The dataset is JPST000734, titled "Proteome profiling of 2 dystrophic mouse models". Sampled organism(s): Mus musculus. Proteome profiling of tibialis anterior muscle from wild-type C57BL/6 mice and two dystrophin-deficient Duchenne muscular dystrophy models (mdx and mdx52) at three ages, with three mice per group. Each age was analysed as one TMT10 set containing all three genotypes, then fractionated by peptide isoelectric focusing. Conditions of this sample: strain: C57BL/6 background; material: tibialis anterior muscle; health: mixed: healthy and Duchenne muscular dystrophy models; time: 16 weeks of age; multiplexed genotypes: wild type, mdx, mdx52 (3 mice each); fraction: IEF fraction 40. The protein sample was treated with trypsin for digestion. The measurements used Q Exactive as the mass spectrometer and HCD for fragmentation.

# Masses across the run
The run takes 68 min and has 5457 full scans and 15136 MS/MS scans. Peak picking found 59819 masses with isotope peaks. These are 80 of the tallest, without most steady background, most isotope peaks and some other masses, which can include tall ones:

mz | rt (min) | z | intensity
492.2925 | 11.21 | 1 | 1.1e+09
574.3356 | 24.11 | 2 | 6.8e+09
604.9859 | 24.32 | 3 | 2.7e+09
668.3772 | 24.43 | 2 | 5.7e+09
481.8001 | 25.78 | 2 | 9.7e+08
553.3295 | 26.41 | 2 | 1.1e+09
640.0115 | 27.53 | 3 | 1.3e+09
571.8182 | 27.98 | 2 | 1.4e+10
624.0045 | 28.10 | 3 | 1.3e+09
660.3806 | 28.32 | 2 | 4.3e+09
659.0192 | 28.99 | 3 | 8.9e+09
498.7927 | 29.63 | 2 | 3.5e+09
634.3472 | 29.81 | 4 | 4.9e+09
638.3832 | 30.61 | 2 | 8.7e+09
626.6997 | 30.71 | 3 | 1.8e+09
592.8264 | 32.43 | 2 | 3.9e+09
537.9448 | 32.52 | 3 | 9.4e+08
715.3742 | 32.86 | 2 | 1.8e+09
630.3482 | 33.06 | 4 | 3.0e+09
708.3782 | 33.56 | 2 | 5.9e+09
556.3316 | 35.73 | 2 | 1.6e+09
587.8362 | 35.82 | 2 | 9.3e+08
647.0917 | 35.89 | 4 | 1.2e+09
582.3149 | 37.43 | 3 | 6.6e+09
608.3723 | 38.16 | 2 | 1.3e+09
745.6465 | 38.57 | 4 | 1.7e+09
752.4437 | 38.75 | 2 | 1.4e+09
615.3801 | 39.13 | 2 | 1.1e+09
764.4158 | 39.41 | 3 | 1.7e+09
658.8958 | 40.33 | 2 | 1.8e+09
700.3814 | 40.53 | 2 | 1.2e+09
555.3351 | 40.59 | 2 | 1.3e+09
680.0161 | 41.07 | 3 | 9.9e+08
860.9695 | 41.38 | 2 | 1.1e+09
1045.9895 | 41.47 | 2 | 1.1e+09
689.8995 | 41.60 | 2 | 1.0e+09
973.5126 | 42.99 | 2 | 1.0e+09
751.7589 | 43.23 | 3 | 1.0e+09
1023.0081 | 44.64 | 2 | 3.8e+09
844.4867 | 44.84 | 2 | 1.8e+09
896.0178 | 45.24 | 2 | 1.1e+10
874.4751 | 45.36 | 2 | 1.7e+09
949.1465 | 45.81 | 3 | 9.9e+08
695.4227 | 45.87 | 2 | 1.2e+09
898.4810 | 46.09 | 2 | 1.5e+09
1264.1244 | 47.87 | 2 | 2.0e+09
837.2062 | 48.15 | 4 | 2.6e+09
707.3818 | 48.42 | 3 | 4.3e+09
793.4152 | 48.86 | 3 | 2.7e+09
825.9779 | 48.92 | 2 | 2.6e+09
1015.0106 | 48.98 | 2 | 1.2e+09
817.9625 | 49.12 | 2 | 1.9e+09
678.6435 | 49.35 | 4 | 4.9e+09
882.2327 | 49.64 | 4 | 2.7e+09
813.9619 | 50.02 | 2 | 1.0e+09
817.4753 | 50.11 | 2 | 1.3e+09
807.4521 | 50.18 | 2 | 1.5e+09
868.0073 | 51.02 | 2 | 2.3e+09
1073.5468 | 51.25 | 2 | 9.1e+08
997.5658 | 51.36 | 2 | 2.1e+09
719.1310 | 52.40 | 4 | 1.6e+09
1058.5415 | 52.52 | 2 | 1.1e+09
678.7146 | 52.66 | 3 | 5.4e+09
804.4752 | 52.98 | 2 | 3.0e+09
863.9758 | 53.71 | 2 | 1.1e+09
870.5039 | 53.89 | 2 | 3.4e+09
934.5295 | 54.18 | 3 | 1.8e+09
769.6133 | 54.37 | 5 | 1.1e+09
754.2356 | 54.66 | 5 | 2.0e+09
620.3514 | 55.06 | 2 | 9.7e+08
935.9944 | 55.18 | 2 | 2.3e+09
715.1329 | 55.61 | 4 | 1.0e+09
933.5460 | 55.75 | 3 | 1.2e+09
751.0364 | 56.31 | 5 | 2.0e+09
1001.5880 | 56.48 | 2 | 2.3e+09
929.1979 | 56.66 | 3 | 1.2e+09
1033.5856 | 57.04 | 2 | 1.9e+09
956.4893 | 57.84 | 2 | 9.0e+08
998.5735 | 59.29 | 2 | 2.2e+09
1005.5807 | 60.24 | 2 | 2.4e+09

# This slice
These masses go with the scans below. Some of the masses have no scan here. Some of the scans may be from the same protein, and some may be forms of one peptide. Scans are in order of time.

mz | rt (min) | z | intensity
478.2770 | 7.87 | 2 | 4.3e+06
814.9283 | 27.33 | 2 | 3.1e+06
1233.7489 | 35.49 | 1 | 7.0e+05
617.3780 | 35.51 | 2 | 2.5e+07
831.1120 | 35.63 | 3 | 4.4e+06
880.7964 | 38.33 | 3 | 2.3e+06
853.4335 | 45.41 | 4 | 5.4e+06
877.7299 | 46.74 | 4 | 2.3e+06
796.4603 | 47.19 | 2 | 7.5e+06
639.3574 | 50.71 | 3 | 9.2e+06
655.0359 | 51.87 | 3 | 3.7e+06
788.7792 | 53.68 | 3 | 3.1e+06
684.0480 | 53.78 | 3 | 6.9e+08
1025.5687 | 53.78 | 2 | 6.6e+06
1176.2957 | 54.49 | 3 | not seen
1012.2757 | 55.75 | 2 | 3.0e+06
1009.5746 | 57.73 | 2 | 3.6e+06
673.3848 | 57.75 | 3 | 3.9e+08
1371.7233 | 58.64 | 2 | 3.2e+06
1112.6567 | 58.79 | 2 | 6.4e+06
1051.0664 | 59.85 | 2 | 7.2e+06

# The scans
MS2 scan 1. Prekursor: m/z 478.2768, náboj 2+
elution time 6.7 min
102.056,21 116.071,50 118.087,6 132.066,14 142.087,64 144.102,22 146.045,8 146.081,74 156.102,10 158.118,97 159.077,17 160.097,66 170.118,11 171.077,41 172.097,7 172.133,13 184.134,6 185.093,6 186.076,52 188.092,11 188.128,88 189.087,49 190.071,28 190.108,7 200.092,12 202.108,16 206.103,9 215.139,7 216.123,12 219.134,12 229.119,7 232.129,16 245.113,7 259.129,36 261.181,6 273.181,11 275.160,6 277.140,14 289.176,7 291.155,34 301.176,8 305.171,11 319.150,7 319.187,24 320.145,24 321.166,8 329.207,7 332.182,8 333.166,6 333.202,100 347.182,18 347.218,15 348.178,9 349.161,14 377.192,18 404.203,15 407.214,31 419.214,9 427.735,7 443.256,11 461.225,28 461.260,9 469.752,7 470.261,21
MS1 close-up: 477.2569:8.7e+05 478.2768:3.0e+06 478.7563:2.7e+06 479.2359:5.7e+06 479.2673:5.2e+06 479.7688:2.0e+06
Peptide candidates: not identified

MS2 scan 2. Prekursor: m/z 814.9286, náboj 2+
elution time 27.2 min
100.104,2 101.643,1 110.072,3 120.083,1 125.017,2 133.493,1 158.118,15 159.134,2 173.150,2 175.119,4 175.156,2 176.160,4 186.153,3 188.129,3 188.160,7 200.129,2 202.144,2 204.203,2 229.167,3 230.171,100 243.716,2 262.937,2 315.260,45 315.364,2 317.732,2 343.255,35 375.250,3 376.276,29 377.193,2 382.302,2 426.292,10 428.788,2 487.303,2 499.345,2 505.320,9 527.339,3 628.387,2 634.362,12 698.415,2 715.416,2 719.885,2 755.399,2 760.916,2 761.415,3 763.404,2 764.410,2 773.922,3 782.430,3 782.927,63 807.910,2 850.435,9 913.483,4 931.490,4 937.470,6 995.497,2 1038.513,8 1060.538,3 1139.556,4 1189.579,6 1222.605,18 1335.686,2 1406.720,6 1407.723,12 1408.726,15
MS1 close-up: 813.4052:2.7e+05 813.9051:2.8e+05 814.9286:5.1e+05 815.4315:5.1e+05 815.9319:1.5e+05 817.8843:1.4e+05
Peptide candidates: {"[TMT6plex]-IM[Oxidation]TTSSEEEK[TMT6plex]": "99%"}
From: Dystonin (Dst, Q91ZU6)
Interpreted peaks: intact tag 230.171 | a1 315.260 | b1 343.255 | y1 376.276 | b2-CH4SO 426.292 | y2-H2O 487.303 | y2 505.320 | b3-CH4SO 527.339 | b4-CH4SO 628.387 | y3 634.362 | b5-CH4SO 715.416 | b5-H2O 761.415 | y4 763.404 | parent-CH4SO++ 782.927 | y5 850.435 | b7-CH4SO 931.490 | y6 937.470 | b7 995.497 | y7 1038.513 | b8-CH4SO 1060.538 | y8 1139.556 | b9-CH4SO 1189.579 | y9-CH4SO 1222.605

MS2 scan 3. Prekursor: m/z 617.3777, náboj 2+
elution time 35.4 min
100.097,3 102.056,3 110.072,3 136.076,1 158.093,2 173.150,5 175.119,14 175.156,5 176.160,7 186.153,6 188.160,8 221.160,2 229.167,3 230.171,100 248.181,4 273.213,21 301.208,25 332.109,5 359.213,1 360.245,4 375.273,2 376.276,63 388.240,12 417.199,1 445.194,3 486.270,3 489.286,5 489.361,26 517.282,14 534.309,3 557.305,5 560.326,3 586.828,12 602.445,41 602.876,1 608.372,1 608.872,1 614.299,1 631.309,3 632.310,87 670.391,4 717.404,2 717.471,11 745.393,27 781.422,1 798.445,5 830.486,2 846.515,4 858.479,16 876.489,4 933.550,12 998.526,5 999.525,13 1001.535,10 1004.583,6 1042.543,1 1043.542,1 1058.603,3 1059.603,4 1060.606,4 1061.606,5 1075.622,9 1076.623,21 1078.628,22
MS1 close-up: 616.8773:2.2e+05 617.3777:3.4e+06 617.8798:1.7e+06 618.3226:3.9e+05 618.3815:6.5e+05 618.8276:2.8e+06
Peptide candidates: {"[TMT6plex]-ASEDLLK[TMT6plex]": "90%", "[TMT6plex]-ASEDIIK[TMT6plex]": "5%"}
Mass alone cannot separate the I and L versions.
From: Nucleoside diphosphate kinase (Nme1nme2, E9PZF0) (or a close relative)
Interpreted peaks, assuming the first: E immonium 102.056 | intact tag 230.171 | a1 273.213 | b1 301.208 | internal-SED 332.109 | a2 360.245 | y1 376.276 | b2 388.240 | internal-SEDL 445.194 | a3 489.286 | y2 489.361 | b3 517.282 | y3 602.445 | parent-H2O++ 608.372 | parent-H2O++ 13C 608.872 | b4-H2O 614.299 | b4 632.310 | a5 717.404 | y4 717.471 | b5 745.393 | a6 830.486 | y5 846.515 | b6 858.479 | y6 933.550

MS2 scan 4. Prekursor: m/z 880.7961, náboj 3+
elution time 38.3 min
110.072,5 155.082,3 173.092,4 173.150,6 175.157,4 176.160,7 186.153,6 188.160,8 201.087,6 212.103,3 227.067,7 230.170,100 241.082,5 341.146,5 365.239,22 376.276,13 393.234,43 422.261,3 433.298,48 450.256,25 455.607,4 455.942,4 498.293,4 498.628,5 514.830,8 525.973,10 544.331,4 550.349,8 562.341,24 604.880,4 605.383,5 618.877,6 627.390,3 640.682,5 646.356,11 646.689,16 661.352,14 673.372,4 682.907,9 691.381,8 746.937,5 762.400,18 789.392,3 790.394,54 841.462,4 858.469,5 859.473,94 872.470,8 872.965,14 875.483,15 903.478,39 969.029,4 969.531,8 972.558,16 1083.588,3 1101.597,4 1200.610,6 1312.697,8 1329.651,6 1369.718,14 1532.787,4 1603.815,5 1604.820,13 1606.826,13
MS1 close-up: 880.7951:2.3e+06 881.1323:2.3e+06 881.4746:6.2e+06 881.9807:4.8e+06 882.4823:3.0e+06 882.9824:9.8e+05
Peptide candidates: {"[TMT6plex]-K[TMT6plex]ALQEAHQQTLDDLQAEED": "60%"}
From: Myosin-1 (Myh1, Q5SX40) (or a close relative), if the peptide is right
Interpreted peaks: H immonium 110.072 | intact tag 230.170 | b5++ 514.830 | b6++ 550.349 | b7++ 618.877 | b8++ 682.907 | b9++ 746.937 | b13++ 969.029 | b13++ 13C 969.531

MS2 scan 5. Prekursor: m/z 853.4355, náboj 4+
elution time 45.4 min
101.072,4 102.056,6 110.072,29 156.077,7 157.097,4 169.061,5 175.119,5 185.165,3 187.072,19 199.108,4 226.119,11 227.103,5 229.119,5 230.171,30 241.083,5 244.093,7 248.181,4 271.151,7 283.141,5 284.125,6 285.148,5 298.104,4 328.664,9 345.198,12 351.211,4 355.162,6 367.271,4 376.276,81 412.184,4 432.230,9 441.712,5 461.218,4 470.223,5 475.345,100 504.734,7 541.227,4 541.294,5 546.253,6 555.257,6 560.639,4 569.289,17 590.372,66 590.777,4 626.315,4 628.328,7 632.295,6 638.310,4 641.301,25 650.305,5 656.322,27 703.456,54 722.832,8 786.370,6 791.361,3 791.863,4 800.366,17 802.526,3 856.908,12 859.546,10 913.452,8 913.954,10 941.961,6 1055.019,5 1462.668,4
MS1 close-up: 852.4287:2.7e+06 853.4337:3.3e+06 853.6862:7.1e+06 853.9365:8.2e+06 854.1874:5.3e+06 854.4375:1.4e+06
Peptide candidates: {"[TMT6plex]-DSHSPEGSTATYHLLGPQEEGEGVLDVK[TMT6plex]": "99%"}
From: Peroxisomal membrane protein PEX14 (Pex14, Q9R0A0)
Interpreted peaks: Q immonium 101.072 | E immonium 102.056 | H immonium 110.072 | internal-GV 157.097 | internal-EG-H2O 169.061 | internal-EG 187.072 | internal-PE-CO 199.108 | internal-PQ 226.119 | internal-PE 227.103 | internal-LD 229.119 | intact tag 230.171 | internal-GEG 244.093 | internal-GPQ 283.141 | internal-PEG 284.125 | b3++ 285.148 | b4++ 328.664 | b1 345.198 | internal-PQE 355.162 | y1 376.276 | internal-GPQE 412.184 | b2 432.230 | b6++ 441.712 | b7-H2O++ 461.218 | b7++ 470.223 | y2 475.345 | b8-H2O++ 504.734 | internal-PQEEG 541.227 | a3 541.294 | b9-H2O++ 555.257 | b3 569.289 | y3 590.372 | b10-H2O++ 590.777 | a4 628.328 | b4-H2O 638.310 | b11-H2O++ 641.301 | b11++ 650.305 | b4 656.322 | y4 703.456 | b12-H2O++ 722.832 | b13-H2O++ 791.361 | b13-H2O++ 13C 791.863 | b13++ 800.366 | y5 802.526 | b14++ 856.908 | y6 859.546 | b15++ 913.452 | b15++ 13C 913.954 | b16++ 941.961 | b12 1462.668

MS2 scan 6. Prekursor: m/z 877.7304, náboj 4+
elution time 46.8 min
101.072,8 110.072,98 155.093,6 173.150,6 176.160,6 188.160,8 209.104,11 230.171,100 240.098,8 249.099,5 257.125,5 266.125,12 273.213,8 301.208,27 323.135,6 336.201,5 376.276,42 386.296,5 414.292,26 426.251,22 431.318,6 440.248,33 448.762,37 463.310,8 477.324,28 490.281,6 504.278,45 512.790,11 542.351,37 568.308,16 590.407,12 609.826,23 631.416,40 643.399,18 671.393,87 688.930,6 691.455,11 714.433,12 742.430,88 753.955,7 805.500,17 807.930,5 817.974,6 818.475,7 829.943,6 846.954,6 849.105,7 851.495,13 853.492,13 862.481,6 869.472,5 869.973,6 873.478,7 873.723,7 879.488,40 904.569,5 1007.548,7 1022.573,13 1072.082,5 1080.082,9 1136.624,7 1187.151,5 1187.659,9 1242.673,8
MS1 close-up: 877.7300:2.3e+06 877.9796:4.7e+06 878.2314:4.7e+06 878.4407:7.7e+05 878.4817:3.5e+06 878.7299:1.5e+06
Peptide candidates: {"[TMT6plex]-ALQEAHQQTLDD[Dehydrated]LQAEEDK[TMT6plex]VNTLTK[TMT6plex]": "70%", "[TMT6plex]-ALQEAHQQTLD[Dehydrated]DLQAEEDK[TMT6plex]VNTLTK[TMT6plex]": "10%"}
These differ only in where the modification sits.
From: Myosin-1 (Myh1, Q5SX40) (or a close relative), if the peptide is right
Interpreted peaks, assuming the first: Q immonium 101.072 | H immonium 110.072 | internal-AH 209.104 | intact tag 230.171 | internal-QQ 257.125 | internal-HQ 266.125 | a1 273.213 | b1 301.208 | y1 376.276 | a2 386.296 | b2 414.292 | b6++ 440.248 | y2 477.324 | b7++ 504.278 | b3 542.351 | b8++ 568.308 | y3 590.407 | b9-H2O++ 609.826 | y7++ 631.416 | a4 643.399 | b4 671.393 | y8++ 688.930 | y4 691.455 | a5 714.433 | b5 742.430 | y5 805.500 | y10++ 817.974 | y10++ 13C 818.475 | a6 851.495 | y11++ 853.492 | parent-NH3++++ 873.478 | parent-NH3++++ 13C 873.723 | b6 879.488 | y6 904.569 | b7 1007.548 | y14++ 1022.573 | y15++ 1080.082 | y16++ 1136.624 | y17++ 1187.151 | y17++ 13C 1187.659 | y18-NH3++ 1242.673

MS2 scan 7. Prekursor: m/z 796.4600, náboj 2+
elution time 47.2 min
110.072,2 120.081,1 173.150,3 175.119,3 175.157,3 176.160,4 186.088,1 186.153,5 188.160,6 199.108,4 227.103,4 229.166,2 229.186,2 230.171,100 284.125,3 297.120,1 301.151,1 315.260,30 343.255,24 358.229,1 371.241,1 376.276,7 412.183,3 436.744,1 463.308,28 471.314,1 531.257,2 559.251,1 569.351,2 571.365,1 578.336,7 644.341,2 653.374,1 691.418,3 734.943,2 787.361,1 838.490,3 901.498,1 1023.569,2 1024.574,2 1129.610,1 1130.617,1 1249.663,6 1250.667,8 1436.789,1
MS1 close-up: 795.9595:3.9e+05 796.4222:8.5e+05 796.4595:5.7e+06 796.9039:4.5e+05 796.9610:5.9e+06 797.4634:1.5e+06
Peptide candidates: {"[TMT6plex]-IPEGQFIDSK[TMT6plex]": "99%"}
From: Myosin-1 (Myh1, Q5SX40) (or a close relative)
Interpreted peaks: F immonium 120.081 | internal-GQ 186.088 | internal-PE-CO 199.108 | internal-PE 227.103 | intact tag 230.171 | internal-PEG 284.125 | a1 315.260 | b1 343.255 | y1 376.276 | internal-PEGQ 412.183 | y2 463.308 | internal-PEGQF 559.251 | b3 569.351 | y3 578.336 | y4 691.418 | y5 838.490 | b6 901.498 | y7 1023.569 | y7 13C 1024.574 | b8 1129.610 | b8 13C 1130.617 | y9 1249.663 | y9 13C 1250.667

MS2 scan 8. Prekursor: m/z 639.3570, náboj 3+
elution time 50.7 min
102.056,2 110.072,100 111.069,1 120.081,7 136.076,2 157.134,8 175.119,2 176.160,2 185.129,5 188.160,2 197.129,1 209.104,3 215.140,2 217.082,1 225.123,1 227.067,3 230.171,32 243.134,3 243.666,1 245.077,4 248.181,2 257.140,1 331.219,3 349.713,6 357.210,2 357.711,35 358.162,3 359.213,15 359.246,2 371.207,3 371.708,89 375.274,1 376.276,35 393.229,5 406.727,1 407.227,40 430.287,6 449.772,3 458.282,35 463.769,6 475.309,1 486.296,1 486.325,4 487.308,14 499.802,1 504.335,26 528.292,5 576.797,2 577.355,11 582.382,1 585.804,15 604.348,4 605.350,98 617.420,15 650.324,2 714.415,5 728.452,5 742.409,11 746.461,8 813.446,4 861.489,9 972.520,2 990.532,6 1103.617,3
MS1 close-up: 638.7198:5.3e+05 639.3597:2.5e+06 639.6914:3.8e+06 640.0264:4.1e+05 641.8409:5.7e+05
Peptide candidates: {"[TMT6plex]-EVFHALEDELQK[TMT6plex]": "99%"}
From: Dystonin (Dst, Q91ZU6)
Interpreted peaks: E immonium 102.056 | H immonium 110.072 | F immonium 120.081 | internal-AL-CO 157.134 | internal-AL 185.129 | internal-HA 209.104 | internal-LE-CO 215.140 | internal-ED-CO 217.082 | internal-LE-H2O 225.123 | internal-ED-H2O 227.067 | intact tag 230.171 | internal-LE 243.134 | internal-ED 245.077 | a1 331.219 | internal-LED 358.162 | b1 359.213 | y1-NH3 359.246 | b4++ 371.708 | y1 376.276 | b5++ 407.227 | a2 430.287 | b2 458.282 | b6++ 463.769 | y2-H2O 486.325 | y2-NH3 487.308 | y2 504.335 | b7++ 528.292 | b8-H2O++ 576.797 | a3 577.355 | b8++ 585.804 | b3 605.350 | y3 617.420 | b9++ 650.324 | a4 714.415 | y4-H2O 728.452 | b4 742.409 | y4 746.461 | b5 813.446 | y5 861.489 | y6-H2O 972.520 | y6 990.532 | y7 1103.617

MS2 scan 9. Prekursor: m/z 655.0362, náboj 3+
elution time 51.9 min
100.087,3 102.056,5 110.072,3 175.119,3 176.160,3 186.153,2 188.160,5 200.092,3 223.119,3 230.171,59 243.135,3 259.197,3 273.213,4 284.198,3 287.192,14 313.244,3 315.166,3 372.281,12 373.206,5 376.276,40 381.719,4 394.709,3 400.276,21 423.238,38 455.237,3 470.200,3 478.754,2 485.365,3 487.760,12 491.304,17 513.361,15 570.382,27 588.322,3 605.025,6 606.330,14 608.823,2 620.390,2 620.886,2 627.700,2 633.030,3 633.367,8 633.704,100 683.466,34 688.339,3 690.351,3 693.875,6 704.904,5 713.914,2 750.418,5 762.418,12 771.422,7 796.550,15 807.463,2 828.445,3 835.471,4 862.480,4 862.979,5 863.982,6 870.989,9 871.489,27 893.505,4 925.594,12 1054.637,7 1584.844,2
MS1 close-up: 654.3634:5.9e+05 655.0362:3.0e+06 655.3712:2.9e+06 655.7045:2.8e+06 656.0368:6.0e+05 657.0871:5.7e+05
Peptide candidates: {"[TMT6plex]-GLLGLLEEM[Oxidation]RDDK[TMT6plex]": "99%"}
From: Myosin-1 (Myh1, Q5SX40) (or a close relative)
Interpreted peaks: E immonium 102.056 | intact tag 230.171 | internal-LE 243.135 | a1 259.197 | internal-LLG 284.198 | b1 287.192 | a2 372.281 | y4-NH3++ 373.206 | y1 376.276 | y4++ 381.719 | b2 400.276 | y5-CH4SO++ 423.238 | y5++ 455.237 | a3 485.365 | y2 491.304 | b3 513.361 | b4 570.382 | y3-H2O 588.322 | y3 606.330 | parent-CH4SO+++ 633.704 | b5 683.466 | b6 796.550 | b7 925.594 | b8 1054.637

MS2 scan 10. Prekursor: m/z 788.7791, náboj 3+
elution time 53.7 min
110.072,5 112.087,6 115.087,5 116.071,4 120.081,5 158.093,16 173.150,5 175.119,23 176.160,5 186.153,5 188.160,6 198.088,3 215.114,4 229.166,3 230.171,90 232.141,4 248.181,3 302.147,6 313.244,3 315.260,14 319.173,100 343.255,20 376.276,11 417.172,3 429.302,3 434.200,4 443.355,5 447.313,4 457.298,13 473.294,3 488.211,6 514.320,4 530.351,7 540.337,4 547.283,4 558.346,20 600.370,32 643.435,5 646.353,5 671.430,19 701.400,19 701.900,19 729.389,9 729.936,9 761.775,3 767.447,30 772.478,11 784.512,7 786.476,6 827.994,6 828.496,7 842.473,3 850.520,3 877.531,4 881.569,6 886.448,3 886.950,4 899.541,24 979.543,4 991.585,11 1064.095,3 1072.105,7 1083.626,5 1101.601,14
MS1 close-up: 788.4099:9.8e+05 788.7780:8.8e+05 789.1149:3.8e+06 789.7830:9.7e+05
Peptide candidates: {"[TMT6plex]-LNTIIDSDK[TMT6plex]IM[Oxidation]VLDSGR": "99%"}
From: ATP-binding cassette sub-family C member 4 (Abcc4, E9Q236)
Interpreted peaks: R-NH3 immonium 112.087 | y1-NH3 158.093 | y1 175.119 | y2-NH3 215.114 | intact tag 230.171 | y2 232.141 | y3-NH3 302.147 | a1 315.260 | y3 319.173 | b1 343.255 | y4-NH3 417.172 | a2 429.302 | y4 434.200 | b2 457.298 | internal-DK[TMT6plex] 473.294 | a3 530.351 | b3-H2O 540.337 | y5 547.283 | b3 558.346 | a4 643.435 | y6 646.353 | b4 671.430 | y7-CH4SO 729.389 | b9++ 729.936 | parent-CH4SO+++ 767.447 | b5 784.512 | b10++ 786.476 | y8-CH4SO 842.473 | b6 899.541 | b8 1101.601

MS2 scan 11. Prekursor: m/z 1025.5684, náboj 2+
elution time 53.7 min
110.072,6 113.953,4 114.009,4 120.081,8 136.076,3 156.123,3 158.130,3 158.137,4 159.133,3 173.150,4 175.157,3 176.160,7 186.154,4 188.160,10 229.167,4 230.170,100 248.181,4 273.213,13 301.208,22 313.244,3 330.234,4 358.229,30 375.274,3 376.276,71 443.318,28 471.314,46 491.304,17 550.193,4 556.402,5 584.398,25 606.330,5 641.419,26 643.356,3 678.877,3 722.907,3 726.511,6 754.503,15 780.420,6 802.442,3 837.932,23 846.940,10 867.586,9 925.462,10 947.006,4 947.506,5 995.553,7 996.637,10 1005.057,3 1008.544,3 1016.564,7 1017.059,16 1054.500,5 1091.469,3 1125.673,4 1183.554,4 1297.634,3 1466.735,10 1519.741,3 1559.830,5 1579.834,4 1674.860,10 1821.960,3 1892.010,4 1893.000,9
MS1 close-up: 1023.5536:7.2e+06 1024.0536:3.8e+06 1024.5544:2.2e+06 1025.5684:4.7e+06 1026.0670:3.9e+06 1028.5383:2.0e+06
Relative to scan 9, the neutral mass is about 87.04 Da heavier. The peaks in common include scan 9's y1, y2 and y3.
Peptide candidates: {"[TMT6plex]-AGLLGLLEEM[Dioxidation]RDDK[TMT6plex]": "90%"}
From: Myosin-1 (Myh1, Q5SX40) (or a close relative)
Interpreted peaks: intact tag 230.170 | a1 273.213 | b1 301.208 | a2 330.234 | b2 358.229 | y1 376.276 | a3 443.318 | b3 471.314 | y2 491.304 | internal-M[Dioxidation]RDD 550.193 | a4 556.402 | b4 584.398 | y3 606.330 | b5 641.419 | b11++ 722.907 | a6 726.511 | b6 754.503 | b12++ 780.420 | b13++ 837.932 | b7 867.586 | y5 925.462 | b8 996.637 | parent-H2O++ 1016.564 | parent-NH3++ 1017.059 | y6 1054.500 | b9 1125.673 | y7 1183.554 | y10 1466.735 | b12 1559.830 | y11 1579.834 | b13 1674.860

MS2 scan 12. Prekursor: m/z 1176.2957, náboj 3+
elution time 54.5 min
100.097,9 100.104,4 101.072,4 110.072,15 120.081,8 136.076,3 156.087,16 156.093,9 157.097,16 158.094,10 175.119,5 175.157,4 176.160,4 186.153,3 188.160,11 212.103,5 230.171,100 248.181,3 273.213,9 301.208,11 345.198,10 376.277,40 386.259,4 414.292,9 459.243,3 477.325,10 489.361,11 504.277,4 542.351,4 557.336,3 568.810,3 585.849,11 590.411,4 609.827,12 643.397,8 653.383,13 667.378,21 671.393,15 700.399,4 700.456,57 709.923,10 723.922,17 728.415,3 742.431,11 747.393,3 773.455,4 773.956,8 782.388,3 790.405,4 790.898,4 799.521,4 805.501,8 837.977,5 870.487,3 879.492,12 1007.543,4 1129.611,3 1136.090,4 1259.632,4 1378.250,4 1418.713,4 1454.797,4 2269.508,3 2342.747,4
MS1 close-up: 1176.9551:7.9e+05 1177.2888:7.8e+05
Peptide candidates: {"[TMT6plex]-ALQEAHQQ[Deamidated]TLDDLQAEEDK[TMT6plex]VNTLTK[TMT6plex]": "35%", "[TMT6plex]-ALQEAHQQTLDDLQ[Deamidated]AEEDK[TMT6plex]VNTLTK[TMT6plex]": "35%", "[TMT6plex]-ALQEAHQQTLDDLQAEEDK[TMT6plex]VNTLTK[TMT6plex] via the M+1 peak": "10%"}
From: Myosin-1 (Myh1, Q5SX40) (or a close relative), if the peptide is right
Interpreted peaks, assuming the first: Q immonium 101.072 | H immonium 110.072 | intact tag 230.171 | a1 273.213 | b1 301.208 | y1 376.277 | b2 414.292 | y2 477.325 | b7++ 504.277 | b3 542.351 | y3 590.411 | a4 643.397 | b4-H2O 653.383 | b4 671.393 | b5 742.431 | b12-NH3++ 782.388 | b12++ 790.898 | y5 805.501 | b6 879.492 | b7 1007.543 | b21++ 1418.713

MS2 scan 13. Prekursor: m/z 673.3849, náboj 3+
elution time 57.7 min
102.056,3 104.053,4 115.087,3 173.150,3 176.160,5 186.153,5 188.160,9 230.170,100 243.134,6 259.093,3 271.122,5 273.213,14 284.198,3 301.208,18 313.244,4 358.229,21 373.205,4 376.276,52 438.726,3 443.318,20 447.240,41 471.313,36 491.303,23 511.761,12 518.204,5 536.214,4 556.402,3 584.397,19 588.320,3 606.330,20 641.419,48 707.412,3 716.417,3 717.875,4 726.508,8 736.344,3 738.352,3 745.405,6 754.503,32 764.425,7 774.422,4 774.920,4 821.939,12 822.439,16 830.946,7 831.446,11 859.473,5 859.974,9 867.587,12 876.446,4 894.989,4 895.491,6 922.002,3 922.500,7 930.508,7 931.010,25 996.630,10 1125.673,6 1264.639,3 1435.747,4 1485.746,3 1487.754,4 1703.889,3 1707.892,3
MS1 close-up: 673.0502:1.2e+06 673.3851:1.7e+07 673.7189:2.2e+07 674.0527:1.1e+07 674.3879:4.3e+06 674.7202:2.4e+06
Relative to scan 11, this peptide measures about 31.99 Da lighter. Shared peaks include that scan's b5, b6, b7, b8, b9, y1, y2 and y3. Shifted by that mass, divided by the ion's charge: that scan's b12++ to 764.425, b13++ to 821.939.
Peptide candidates: {"[TMT6plex]-AGLLGLLEEMRDDK[TMT6plex]": "99%"}
From: Myosin-1 (Myh1, Q5SX40) (or a close relative)
Interpreted peaks: E immonium 102.056 | M immonium 104.053 | intact tag 230.170 | internal-LE 243.134 | internal-EE 259.093 | a1 273.213 | internal-GLL 284.198 | b1 301.208 | b2 358.229 | y4-NH3++ 373.205 | y1 376.276 | y5-NH3++ 438.726 | a3 443.318 | y5++ 447.240 | b3 471.313 | y2 491.303 | y6++ 511.761 | internal-MRDD 518.204 | a4 556.402 | b4 584.397 | y3-H2O 588.320 | y3 606.330 | b5 641.419 | y10++ 717.875 | a6 726.508 | y4-NH3 745.405 | b6 754.503 | b12++ 764.425 | y11++ 774.422 | y11++ 13C 774.920 | b13++ 821.939 | b13++ 13C 822.439 | y13++ 859.473 | y13++ 13C 859.974 | b7 867.587 | y5-NH3 876.446 | b8 996.630 | b9 1125.673 | y8 1264.639

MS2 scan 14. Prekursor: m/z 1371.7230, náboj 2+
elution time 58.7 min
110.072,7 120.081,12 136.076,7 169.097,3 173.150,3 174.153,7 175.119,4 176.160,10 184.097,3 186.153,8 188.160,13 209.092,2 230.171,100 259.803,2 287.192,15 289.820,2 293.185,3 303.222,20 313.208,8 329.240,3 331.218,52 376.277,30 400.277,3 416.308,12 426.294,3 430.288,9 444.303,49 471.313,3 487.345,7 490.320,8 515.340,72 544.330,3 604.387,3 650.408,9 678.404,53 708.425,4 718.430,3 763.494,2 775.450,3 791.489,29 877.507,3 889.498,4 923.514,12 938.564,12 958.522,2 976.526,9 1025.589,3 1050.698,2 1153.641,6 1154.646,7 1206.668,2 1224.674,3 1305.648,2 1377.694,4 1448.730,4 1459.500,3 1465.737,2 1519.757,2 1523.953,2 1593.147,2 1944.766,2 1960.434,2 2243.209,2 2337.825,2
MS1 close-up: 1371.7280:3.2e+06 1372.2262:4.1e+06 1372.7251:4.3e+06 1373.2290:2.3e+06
Peptide candidates: {"[TMT6plex]-TLAYLFSGAAAAAEAESGGGGGK[Succinyl]K[TMT6plex]": "90%"}
From: Myosin-1 (Myh1, Q5SX40)
Interpreted peaks: F immonium 120.081 | Y immonium 136.076 | intact tag 230.171 | a1 303.222 | b1 331.218 | y1 376.277 | a2 416.308 | b2-H2O 426.294 | b2 444.303 | a3 487.345 | b3 515.340 | y2 604.387 | a4 650.408 | b4 678.404 | y4 718.430 | a5 763.494 | y5 775.450 | b5 791.489 | y7 889.498 | b6 938.564 | y8-H2O 958.522 | y8 976.526 | b7 1025.589 | b9 1153.641 | b9 13C 1154.646 | b10-H2O 1206.668 | b10 1224.674 | y11 1305.648

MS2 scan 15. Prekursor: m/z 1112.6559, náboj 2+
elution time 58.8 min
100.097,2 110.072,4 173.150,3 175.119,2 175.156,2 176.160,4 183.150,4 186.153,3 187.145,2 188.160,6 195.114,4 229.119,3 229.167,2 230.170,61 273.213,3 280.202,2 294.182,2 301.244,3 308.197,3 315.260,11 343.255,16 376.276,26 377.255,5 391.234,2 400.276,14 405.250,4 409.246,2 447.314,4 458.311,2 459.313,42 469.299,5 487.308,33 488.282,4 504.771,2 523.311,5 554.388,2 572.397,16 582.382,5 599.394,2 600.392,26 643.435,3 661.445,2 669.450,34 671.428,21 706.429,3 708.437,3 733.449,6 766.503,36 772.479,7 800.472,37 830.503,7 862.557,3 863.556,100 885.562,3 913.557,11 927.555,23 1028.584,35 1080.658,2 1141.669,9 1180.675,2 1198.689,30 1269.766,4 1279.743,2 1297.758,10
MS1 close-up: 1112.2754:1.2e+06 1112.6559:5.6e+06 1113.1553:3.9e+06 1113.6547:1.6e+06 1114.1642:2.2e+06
Peptide candidates: {"[TMT6plex]-LGSIAEIDLGVPPPIM[Oxidation]K[TMT6plex]": "99%"}
From: Serrate RNA effector molecule homolog (Srrt, Q99MR6)
Interpreted peaks: internal-PP 195.114 | internal-ID 229.119 | intact tag 230.170 | internal-VPP 294.182 | internal-PPI 308.197 | a1 315.260 | b1 343.255 | y1 376.276 | internal-VPPP 391.234 | b2 400.276 | internal-PPPI 405.250 | a3 459.313 | b3-H2O 469.299 | b3 487.308 | y2 523.311 | a4 572.397 | b4-H2O 582.382 | b4 600.392 | a5 643.435 | y4-CH4SO 669.450 | b5 671.428 | y4 733.449 | y5-CH4SO 766.503 | a6 772.479 | b6 800.472 | y5 830.503 | y6-CH4SO 863.556 | a7 885.562 | b7 913.557 | y6 927.555 | b8 1028.584 | parent-CH4SO++ 1080.658 | b9 1141.669 | b10-H2O 1180.675 | b10 1198.689 | a11 1269.766 | b11-H2O 1279.743 | b11 1297.758

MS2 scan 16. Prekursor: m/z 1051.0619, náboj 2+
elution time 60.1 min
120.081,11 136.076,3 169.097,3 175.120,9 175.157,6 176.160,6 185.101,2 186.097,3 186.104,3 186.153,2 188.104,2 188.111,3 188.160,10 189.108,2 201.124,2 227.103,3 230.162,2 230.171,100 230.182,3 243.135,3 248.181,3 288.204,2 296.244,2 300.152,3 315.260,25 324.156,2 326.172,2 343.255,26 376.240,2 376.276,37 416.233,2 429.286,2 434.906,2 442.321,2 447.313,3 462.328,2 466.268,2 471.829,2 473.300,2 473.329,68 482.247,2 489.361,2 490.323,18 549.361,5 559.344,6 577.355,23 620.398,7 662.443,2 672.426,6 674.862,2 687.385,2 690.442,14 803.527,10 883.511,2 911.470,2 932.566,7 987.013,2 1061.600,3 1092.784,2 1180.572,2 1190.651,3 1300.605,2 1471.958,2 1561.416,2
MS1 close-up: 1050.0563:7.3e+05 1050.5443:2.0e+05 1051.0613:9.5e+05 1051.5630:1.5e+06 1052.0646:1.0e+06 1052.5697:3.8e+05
Peptide candidates: {"[TMT6plex]-IFSILEEEC[Carbamidomethyl]MFPK[TMT6plex]": "99%"}
From: Myosin-1 (Myh1, Q5SX40) (or a close relative)
Interpreted peaks: F immonium 120.081 | internal-SI 201.124 | intact tag 230.171 | internal-LE 243.135 | a1 315.260 | b1 343.255 | y1 376.276 | a2 462.328 | y2 473.329 | b2 490.323 | a3 549.361 | b3-H2O 559.344 | b3 577.355 | y3 620.398 | a4 662.443 | b4-H2O 672.426 | b4 690.442 | b5 803.527 | y5 911.470 | b6 932.566 | b7 1061.600 | b8 1190.651

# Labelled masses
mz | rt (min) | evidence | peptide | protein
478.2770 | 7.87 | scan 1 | no label | -
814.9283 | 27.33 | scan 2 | [TMT6plex]-IM[Oxidation]TTSSEEEK[TMT6plex] | Dst
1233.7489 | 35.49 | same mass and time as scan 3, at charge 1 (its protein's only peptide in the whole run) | [TMT6plex]-ASEDLLK[TMT6plex] | Nme1nme2 (or a close relative) (rests on one peptide)
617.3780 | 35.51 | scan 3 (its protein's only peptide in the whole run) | [TMT6plex]-ASEDLLK[TMT6plex] | Nme1nme2 (or a close relative) (rests on one peptide)
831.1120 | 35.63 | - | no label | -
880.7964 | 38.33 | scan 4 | [TMT6plex]-K[TMT6plex]ALQEAHQQTLDDLQAEED (uncertain) | Myh1 (or a close relative), if the peptide is right
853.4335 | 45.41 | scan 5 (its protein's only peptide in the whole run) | [TMT6plex]-DSHSPEGSTATYHLLGPQEEGEGVLDVK[TMT6plex] | Pex14 (rests on one peptide)
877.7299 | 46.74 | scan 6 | [TMT6plex]-ALQEAHQQTLDD[Dehydrated]LQAEEDK[TMT6plex]VNTLTK[TMT6plex] (uncertain) | Myh1 (or a close relative), if the peptide is right
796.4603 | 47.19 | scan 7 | [TMT6plex]-IPEGQFIDSK[TMT6plex] | Myh1 (or a close relative)
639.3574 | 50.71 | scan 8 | [TMT6plex]-EVFHALEDELQK[TMT6plex] | Dst
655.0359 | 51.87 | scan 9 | [TMT6plex]-GLLGLLEEM[Oxidation]RDDK[TMT6plex] | Myh1 (or a close relative)
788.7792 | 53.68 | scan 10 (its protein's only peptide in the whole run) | [TMT6plex]-LNTIIDSDK[TMT6plex]IM[Oxidation]VLDSGR | Abcc4 (rests on one peptide)
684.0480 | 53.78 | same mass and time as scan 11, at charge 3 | [TMT6plex]-AGLLGLLEEM[Dioxidation]RDDK[TMT6plex] | Myh1 (or a close relative)
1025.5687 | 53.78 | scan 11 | [TMT6plex]-AGLLGLLEEM[Dioxidation]RDDK[TMT6plex] | Myh1 (or a close relative)
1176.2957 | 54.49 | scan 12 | [TMT6plex]-ALQEAHQQ[Deamidated]TLDDLQAEEDK[TMT6plex]VNTLTK[TMT6plex] (only a guess) | Myh1 (or a close relative), if the peptide is right
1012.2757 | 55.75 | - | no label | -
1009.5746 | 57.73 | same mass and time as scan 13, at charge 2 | [TMT6plex]-AGLLGLLEEMRDDK[TMT6plex] | Myh1 (or a close relative)
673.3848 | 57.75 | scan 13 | [TMT6plex]-AGLLGLLEEMRDDK[TMT6plex] | Myh1 (or a close relative)
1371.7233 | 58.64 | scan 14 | [TMT6plex]-TLAYLFSGAAAAAEAESGGGGGK[Succinyl]K[TMT6plex] | Myh1
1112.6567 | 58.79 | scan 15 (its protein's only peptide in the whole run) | [TMT6plex]-LGSIAEIDLGVPPPIM[Oxidation]K[TMT6plex] | Srrt (rests on one peptide)
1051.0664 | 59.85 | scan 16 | [TMT6plex]-IFSILEEEC[Carbamidomethyl]MFPK[TMT6plex] | Myh1 (or a close relative)

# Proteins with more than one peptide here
- Scans 2 and 8: 2 peptides of Dystonin (Dst, Q91ZU6). These scans cover residues 1226-1237 and 5717-5726 of its 7393 residues.
- Scans 7, 9, 11, 13, 14 and 16: 5 peptides of Myosin-1 (Myh1, Q5SX40). These scans cover residues 533-545, 619-642, 737-746 and 774-787 of its 1942 residues. 4 of the peptides could also come from a close relative. Scans 4, 6 and 12 may belong here too.